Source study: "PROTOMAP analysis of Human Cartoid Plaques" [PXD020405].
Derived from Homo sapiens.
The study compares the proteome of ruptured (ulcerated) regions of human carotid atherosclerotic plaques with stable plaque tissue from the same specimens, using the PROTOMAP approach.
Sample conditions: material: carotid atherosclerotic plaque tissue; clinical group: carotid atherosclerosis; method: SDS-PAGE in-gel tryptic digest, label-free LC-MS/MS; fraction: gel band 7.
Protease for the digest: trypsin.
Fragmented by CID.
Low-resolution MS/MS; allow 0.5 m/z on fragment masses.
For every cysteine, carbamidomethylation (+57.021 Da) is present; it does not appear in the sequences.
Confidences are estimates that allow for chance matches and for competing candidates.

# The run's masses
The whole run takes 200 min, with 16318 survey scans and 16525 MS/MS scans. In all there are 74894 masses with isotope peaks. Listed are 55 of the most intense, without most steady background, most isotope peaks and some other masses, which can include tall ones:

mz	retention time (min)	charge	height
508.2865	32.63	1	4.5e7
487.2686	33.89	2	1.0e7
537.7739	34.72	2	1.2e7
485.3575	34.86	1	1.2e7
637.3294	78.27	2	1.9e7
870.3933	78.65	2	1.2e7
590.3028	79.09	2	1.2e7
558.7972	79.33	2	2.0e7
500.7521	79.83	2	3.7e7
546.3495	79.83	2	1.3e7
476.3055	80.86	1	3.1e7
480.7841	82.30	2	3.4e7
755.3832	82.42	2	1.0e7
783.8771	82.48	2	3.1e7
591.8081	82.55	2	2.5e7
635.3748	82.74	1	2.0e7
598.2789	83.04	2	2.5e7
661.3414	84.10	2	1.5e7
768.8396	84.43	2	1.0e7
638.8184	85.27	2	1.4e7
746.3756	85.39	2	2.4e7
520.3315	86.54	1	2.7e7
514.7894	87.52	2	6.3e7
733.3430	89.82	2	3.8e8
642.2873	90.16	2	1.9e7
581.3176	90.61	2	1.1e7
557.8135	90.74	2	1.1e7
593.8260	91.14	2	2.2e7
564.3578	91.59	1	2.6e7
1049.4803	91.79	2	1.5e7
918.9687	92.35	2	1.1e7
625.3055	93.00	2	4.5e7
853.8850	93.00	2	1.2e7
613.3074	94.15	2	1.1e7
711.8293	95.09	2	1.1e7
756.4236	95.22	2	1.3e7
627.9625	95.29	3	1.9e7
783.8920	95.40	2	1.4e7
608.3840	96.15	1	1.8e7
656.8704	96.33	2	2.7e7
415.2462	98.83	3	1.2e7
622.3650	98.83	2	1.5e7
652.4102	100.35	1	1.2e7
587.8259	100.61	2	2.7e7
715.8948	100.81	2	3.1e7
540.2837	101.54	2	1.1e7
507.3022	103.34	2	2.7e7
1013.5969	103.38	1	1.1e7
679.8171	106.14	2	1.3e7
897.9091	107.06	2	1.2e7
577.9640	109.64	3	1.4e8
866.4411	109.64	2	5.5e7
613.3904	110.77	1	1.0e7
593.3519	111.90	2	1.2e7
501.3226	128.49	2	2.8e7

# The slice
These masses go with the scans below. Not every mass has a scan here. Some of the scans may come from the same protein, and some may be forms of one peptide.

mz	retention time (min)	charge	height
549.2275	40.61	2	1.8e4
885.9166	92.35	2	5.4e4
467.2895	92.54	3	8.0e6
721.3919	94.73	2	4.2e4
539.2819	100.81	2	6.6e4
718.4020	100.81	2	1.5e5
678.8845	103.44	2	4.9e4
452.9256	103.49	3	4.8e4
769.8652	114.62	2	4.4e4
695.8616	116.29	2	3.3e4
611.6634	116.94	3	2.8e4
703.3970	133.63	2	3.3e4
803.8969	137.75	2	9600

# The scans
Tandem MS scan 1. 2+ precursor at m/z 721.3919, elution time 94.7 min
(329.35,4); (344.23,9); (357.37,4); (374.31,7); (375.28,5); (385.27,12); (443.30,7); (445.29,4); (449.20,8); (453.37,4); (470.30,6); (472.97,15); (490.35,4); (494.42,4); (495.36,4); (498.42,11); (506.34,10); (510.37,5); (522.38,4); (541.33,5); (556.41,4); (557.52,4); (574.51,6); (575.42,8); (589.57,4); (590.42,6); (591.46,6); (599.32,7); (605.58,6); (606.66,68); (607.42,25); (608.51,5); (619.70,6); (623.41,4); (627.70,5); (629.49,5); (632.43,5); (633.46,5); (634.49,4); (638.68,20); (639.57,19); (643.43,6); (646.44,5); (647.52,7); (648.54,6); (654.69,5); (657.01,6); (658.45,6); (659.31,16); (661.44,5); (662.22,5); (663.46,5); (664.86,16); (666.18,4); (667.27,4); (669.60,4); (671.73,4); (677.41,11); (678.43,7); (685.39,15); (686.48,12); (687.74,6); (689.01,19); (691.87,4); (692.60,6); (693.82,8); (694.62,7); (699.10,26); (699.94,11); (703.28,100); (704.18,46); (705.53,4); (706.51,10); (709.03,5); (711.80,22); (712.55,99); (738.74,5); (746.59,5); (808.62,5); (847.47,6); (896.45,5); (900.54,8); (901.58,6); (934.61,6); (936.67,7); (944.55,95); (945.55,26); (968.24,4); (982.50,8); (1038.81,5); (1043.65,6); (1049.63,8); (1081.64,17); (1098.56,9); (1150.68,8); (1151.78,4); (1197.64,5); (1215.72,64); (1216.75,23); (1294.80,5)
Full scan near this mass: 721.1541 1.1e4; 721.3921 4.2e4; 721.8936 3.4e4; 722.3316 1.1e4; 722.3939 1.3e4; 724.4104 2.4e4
Annotation: {"470.30": "a5", "472.97": "y8++", "498.42": "b5", "506.34": "y4", "664.86": "y12++", "712.55": "precursor-H2O++", "847.47": "y7", "936.67": "b9", "944.55": "y8", "945.55": "y8 isotope", "1043.65": "y9", "1197.64": "y11-H2O", "1215.72": "y11", "1216.75": "y11 isotope", "1294.80": "b12"}
Match: IIDGVPVEITEKE
Assignment confidence: 0.99

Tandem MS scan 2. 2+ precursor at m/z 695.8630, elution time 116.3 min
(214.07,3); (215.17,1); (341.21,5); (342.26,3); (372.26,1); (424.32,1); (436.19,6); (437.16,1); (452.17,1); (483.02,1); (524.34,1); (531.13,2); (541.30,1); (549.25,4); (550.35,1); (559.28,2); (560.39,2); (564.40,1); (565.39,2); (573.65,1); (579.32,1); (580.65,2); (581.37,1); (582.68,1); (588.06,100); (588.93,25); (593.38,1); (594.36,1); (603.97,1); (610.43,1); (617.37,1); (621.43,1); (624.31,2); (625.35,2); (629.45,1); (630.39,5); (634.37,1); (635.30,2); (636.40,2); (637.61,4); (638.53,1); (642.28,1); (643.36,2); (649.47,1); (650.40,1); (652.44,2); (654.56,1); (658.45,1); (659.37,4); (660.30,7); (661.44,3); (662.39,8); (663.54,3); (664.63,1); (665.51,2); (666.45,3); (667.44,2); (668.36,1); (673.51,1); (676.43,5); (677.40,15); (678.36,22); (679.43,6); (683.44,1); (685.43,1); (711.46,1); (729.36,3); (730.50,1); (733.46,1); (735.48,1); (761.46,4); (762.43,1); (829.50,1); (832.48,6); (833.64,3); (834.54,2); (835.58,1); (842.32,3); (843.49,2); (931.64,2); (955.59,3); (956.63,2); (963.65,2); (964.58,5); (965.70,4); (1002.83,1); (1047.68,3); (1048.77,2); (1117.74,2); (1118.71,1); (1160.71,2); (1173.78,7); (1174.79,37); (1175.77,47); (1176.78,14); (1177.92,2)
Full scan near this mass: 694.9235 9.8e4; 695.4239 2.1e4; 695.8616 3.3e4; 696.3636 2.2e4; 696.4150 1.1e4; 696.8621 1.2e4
Annotation: {"436.19": "y3", "437.16": "y3 isotope", "549.25": "y4", "550.35": "y4 isotope", "559.28": "b5", "630.39": "b6", "662.39": "y5", "663.54": "y5 isotope", "729.36": "b7", "730.50": "b7 isotope", "761.46": "y6", "762.43": "y6 isotope", "832.48": "y7", "833.64": "y7 isotope", "842.32": "b8", "843.49": "b8 isotope", "955.59": "b9", "956.63": "b9 isotope"}
Match: LCDAVAVLLNM(ox)R
Assignment confidence: 0.90

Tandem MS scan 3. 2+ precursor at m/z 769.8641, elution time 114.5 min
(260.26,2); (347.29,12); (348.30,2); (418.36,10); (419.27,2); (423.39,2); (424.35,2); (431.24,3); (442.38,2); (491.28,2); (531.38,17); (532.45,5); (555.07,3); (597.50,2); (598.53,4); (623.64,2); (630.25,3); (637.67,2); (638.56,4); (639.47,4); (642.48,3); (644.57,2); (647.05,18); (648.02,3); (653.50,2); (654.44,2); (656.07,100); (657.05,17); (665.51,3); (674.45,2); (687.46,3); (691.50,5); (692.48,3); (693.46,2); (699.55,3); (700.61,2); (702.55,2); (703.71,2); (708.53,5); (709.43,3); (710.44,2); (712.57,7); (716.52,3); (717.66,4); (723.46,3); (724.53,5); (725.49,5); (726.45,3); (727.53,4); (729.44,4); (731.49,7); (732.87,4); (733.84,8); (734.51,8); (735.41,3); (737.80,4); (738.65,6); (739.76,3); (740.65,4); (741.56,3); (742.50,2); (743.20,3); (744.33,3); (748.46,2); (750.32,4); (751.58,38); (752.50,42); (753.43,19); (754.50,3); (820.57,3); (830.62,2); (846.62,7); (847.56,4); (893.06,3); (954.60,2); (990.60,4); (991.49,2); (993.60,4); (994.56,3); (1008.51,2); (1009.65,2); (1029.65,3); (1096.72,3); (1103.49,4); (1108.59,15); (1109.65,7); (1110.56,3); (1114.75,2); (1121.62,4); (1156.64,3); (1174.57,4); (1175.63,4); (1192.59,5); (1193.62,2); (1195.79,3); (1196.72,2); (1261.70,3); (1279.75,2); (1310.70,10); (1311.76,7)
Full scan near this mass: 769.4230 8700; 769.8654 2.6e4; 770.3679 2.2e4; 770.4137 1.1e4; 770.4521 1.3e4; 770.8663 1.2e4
Annotation: {"260.26": "y2", "347.29": "y3", "418.36": "y4", "419.27": "y4 isotope", "431.24": "b4", "531.38": "y5", "532.45": "y5 isotope", "644.57": "y6", "647.05": "y12-H2O++", "656.07": "y12++", "731.49": "y7", "846.62": "y8", "847.56": "y8 isotope", "993.60": "y9", "994.56": "y9 isotope", "1008.51": "b9", "1103.49": "b10-H2O", "1108.59": "y10", "1109.65": "y10 isotope", "1121.62": "b10", "1174.57": "b11-H2O", "1175.63": "b11-NH3", "1192.59": "b11", "1193.62": "b11 isotope", "1310.70": "y12", "1311.76": "y12 isotope"}
Match: DLN(deam)SDM(ox)DSILASLK
Assignment confidence: 0.95

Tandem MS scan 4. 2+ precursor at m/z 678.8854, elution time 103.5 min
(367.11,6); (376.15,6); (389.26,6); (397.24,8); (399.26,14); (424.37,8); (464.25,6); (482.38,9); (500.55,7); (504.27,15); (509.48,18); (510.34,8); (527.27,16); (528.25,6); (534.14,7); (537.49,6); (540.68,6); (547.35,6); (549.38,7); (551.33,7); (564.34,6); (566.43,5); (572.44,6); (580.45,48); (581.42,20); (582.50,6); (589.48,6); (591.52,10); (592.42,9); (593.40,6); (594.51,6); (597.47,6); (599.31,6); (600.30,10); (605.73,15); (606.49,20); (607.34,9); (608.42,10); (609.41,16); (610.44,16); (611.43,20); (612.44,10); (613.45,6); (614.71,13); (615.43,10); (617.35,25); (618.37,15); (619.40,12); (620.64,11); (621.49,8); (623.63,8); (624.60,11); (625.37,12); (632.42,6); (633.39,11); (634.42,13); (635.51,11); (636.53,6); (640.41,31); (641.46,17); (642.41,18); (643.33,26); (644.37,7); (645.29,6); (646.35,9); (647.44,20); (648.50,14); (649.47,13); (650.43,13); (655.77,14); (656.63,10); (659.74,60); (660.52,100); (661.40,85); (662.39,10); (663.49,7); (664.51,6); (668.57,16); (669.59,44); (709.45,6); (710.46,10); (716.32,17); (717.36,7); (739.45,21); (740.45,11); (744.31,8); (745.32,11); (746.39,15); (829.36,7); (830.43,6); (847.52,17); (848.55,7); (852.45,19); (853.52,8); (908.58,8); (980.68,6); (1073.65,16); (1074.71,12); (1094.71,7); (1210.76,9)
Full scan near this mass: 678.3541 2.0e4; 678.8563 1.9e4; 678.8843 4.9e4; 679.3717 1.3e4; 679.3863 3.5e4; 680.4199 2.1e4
Annotation: {"482.38": "a5", "509.48": "y9++", "510.34": "b5 or y4", "611.43": "y5", "612.44": "y5 isotope", "647.44": "b6", "669.59": "precursor-H2O++", "710.46": "y6", "746.39": "b7", "847.52": "y7 or b8", "1073.65": "b10", "1074.71": "b10 isotope", "1210.76": "b11"}
Match: (pyro)-QLDGIHVTILHK
Assignment confidence: 0.99

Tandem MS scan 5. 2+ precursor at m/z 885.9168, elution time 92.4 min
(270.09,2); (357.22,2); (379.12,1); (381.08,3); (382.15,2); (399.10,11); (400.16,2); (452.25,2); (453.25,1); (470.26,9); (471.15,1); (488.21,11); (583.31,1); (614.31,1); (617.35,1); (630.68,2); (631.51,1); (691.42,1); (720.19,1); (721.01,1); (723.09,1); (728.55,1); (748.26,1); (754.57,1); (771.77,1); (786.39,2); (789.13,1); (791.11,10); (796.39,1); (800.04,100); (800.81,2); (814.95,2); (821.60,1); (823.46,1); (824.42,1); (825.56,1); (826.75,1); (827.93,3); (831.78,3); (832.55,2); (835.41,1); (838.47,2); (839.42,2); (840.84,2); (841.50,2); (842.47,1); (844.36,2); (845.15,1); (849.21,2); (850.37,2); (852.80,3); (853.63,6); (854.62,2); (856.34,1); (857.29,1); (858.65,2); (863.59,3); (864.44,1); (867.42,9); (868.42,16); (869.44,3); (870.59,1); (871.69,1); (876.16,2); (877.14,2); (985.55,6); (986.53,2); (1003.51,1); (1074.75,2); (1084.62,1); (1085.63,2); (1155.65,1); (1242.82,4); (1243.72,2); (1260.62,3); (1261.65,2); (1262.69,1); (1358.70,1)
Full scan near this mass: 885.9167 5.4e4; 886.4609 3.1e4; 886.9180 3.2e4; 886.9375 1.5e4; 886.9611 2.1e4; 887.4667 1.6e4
Annotation: {"270.09": "b3", "791.11": "y15-H2O++", "800.04": "y15++", "877.14": "precursor-H2O++", "985.55": "y8", "986.53": "y8 isotope", "1242.82": "y11", "1243.72": "y11 isotope"}
Match: TAPGSDSAVFFEQGTTR
Assignment confidence: 0.99

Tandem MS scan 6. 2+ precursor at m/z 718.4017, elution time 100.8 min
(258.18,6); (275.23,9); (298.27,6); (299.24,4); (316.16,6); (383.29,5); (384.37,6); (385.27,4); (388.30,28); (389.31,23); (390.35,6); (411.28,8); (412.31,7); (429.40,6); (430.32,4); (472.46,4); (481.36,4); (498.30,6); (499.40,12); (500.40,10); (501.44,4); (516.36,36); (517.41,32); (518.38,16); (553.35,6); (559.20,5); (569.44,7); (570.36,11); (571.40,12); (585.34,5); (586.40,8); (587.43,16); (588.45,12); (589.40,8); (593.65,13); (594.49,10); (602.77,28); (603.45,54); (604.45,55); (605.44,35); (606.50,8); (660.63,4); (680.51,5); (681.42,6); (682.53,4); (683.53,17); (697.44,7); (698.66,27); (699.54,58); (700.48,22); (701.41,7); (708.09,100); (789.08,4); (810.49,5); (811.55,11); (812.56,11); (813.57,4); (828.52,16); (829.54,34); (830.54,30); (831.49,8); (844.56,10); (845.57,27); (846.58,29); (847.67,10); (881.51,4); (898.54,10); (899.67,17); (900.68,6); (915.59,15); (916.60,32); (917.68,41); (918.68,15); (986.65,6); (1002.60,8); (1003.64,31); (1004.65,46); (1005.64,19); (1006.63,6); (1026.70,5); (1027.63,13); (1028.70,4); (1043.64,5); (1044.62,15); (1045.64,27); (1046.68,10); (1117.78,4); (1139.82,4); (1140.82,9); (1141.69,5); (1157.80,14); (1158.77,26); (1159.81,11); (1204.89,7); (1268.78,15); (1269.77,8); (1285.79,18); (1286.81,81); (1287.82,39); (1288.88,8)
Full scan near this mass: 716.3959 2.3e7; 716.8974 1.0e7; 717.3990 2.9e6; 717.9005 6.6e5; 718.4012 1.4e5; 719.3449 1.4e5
Annotation: {"275.23": "b2", "388.30": "b3", "499.40": "b4-H2O", "570.36": "b5-H2O", "571.40": "b5-NH3 or y10-H2O++", "587.43": "y5-H2O", "683.53": "b6-H2O", "708.09": "precursor-H2O++", "811.55": "b7-H2O", "829.54": "b7", "846.58": "y7", "847.67": "y7 isotope", "898.54": "b8-H2O", "899.67": "y8-H2O", "916.60": "b8", "917.68": "y8", "918.68": "y8 isotope", "986.65": "b9-NH3", "1003.64": "b9", "1046.68": "y9", "1159.81": "y10"}
Match: HHLEALQSSKRK selected as M+2
Assignment confidence: 0.99

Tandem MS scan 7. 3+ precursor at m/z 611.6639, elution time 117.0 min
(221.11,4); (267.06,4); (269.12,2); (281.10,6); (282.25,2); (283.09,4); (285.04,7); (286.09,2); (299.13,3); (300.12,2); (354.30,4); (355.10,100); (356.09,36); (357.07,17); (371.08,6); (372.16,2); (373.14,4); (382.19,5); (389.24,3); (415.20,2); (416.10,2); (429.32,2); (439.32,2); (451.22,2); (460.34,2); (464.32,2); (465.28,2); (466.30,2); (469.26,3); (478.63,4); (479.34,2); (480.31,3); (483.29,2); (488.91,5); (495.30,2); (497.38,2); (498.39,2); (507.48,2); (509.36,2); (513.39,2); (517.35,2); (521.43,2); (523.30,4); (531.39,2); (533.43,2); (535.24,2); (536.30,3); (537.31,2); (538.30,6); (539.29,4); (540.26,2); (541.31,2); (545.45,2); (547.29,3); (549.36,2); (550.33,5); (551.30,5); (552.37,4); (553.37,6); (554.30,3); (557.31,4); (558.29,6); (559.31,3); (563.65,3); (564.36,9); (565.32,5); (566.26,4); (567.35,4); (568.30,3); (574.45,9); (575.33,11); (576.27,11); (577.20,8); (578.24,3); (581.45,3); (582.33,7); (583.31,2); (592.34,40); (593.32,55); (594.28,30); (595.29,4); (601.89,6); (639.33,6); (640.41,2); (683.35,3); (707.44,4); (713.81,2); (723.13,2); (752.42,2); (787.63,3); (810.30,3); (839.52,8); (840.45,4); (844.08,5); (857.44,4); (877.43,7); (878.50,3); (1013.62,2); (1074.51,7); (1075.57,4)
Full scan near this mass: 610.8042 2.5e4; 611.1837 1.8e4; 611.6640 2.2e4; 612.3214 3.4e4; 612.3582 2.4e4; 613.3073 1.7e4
Annotation: {"355.10": "b4-H2O", "373.14": "b4", "389.24": "y3", "547.29": "y5", "707.44": "y6", "857.44": "b9", "877.43": "y8", "878.50": "y8 isotope"}
Match: LTASSVGQIVGLCSAEIK
Assignment confidence: 0.99

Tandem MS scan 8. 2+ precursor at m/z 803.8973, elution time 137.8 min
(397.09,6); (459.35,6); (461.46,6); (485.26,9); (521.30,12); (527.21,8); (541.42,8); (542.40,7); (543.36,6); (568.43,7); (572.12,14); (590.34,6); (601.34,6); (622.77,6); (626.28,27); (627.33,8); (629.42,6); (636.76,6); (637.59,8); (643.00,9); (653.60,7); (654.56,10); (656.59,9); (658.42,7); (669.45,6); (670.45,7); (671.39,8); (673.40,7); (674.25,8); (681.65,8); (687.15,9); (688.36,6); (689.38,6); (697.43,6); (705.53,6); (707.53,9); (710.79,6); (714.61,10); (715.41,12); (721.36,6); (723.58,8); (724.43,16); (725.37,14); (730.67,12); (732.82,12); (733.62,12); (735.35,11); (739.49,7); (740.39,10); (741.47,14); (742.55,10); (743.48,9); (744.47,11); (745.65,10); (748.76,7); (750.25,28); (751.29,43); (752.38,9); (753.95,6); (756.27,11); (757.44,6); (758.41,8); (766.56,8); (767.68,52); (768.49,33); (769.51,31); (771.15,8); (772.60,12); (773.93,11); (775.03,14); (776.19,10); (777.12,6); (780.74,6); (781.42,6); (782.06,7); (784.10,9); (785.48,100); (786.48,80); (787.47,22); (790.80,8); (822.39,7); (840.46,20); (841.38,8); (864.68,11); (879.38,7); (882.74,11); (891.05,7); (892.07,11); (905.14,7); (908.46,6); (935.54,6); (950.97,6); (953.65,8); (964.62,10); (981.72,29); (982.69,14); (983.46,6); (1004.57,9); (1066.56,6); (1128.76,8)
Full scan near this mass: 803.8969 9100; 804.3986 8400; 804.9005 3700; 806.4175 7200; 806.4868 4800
Annotation: {"541.42": "b5", "626.28": "y5", "627.33": "y5 isotope", "637.59": "b6-NH3", "654.56": "b6", "725.37": "y6", "767.68": "b7", "768.49": "b7 isotope", "822.39": "y7-H2O", "840.46": "y7", "841.38": "y7 isotope", "864.68": "b8-H2O", "882.74": "b8", "935.54": "y8-H2O", "981.72": "b9", "982.69": "b9 isotope", "1066.56": "y9", "1128.76": "b10"}
Match: ILLSNILDVM(ox)DEES
Assignment confidence: 0.90

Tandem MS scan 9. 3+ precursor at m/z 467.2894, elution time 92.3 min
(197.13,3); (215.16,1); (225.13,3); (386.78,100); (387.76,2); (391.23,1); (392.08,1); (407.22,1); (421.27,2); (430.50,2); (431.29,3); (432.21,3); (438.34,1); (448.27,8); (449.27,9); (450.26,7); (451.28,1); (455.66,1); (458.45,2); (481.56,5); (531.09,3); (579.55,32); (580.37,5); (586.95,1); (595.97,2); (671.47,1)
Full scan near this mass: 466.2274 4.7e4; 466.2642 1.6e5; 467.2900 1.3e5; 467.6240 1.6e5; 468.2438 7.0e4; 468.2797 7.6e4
Annotation: {"421.27": "y7++", "431.29": "b4"}
Match: M(ox)GLLQGLLRVRK
Assignment confidence: 0.90

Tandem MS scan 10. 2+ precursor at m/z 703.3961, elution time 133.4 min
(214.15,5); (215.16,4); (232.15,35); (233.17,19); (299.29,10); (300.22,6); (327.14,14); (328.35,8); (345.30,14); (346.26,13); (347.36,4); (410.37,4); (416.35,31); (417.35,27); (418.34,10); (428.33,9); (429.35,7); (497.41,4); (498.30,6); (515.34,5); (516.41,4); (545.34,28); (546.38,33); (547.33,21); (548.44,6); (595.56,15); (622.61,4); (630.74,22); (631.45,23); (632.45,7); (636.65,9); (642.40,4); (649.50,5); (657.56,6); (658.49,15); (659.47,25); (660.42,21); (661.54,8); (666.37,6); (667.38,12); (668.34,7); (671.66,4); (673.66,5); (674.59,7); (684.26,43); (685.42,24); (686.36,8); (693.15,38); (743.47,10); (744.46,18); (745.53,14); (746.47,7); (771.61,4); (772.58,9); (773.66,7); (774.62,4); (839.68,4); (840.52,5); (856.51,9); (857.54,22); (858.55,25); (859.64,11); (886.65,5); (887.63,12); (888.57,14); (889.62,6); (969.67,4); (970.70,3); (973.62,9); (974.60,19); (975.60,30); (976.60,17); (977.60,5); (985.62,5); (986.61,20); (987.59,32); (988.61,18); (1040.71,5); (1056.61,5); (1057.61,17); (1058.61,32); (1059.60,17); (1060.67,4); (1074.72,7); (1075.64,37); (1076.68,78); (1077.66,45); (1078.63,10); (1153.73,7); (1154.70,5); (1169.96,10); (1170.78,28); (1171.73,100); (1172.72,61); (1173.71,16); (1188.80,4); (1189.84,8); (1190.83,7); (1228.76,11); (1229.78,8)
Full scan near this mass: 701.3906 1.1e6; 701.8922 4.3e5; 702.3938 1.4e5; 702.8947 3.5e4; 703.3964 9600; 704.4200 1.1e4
Annotation: {"232.15": "y2", "410.37": "b4-H2O", "416.35": "y4", "428.33": "b4", "545.34": "y5-H2O", "546.38": "y5-NH3", "642.40": "y6-H2O", "660.42": "y6", "661.54": "y6 isotope", "693.15": "precursor-H2O++", "743.47": "b7", "840.52": "b8", "969.67": "b9-H2O", "975.60": "y9", "976.60": "y9 isotope", "987.59": "b9", "988.61": "b9 isotope", "1057.61": "y10-NH3", "1074.72": "y10", "1153.73": "b11-H2O", "1171.73": "b11", "1172.72": "b11 isotope", "1228.76": "b12", "1229.78": "b12 isotope"}
Match: LKSVAFPPFPSGR selected as M+3
Assignment confidence: 0.65
Other candidates: VDSTPLFQVALGR selected as M+3 (0.05)

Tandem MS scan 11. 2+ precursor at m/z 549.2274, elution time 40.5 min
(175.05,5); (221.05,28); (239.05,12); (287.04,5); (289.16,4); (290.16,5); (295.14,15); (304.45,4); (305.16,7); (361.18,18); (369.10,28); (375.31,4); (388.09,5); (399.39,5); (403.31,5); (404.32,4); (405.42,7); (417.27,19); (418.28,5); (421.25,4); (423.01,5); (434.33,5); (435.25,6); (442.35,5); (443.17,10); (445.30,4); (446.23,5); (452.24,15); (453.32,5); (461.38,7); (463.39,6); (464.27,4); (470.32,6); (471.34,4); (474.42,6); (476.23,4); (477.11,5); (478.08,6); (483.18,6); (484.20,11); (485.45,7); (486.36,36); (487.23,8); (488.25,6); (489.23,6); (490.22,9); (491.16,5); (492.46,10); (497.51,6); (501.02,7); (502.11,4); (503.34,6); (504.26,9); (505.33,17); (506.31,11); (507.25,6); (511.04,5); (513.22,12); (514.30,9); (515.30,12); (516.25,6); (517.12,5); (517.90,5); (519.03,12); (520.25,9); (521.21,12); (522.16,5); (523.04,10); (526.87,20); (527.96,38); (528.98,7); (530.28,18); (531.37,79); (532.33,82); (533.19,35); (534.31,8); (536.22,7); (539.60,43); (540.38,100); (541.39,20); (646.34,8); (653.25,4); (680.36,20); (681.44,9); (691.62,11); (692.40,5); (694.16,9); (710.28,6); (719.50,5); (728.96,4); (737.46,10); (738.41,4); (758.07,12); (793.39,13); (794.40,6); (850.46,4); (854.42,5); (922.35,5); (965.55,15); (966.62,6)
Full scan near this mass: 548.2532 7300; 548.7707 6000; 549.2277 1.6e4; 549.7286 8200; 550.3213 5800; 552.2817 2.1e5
Annotation: {"515.30": "b5-H2O", "540.38": "precursor-H2O++"}
Match: SSETQCTER
Assignment confidence: 0.65

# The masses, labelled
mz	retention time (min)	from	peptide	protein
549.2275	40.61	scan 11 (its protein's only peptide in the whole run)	SSETQCTER (uncertain)	CLEC4E, if the peptide is right (rests on one peptide)
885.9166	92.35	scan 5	TAPGSDSAVFFEQGTTR	CP
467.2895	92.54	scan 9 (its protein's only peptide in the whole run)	M(ox)GLLQGLLRVRK	SLC13A4 (rests on one peptide)
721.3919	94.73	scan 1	IIDGVPVEITEKE	POSTN
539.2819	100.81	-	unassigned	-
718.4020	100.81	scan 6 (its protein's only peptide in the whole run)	HHLEALQSSKRK selected as M+2	AMPH (rests on one peptide)
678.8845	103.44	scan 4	(pyro)-QLDGIHVTILHK	IL16
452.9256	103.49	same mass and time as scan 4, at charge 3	(pyro)-QLDGIHVTILHK	IL16
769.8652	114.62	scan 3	DLN(deam)SDM(ox)DSILASLK	HADHA
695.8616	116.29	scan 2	LCDAVAVLLNM(ox)R	LSS
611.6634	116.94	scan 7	LTASSVGQIVGLCSAEIK	CCDC93
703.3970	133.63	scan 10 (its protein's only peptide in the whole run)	LKSVAFPPFPSGR selected as M+3 (uncertain)	MACROH2A2, if the peptide is right (rests on one peptide)
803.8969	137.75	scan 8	ILLSNILDVM(ox)DEES	BTK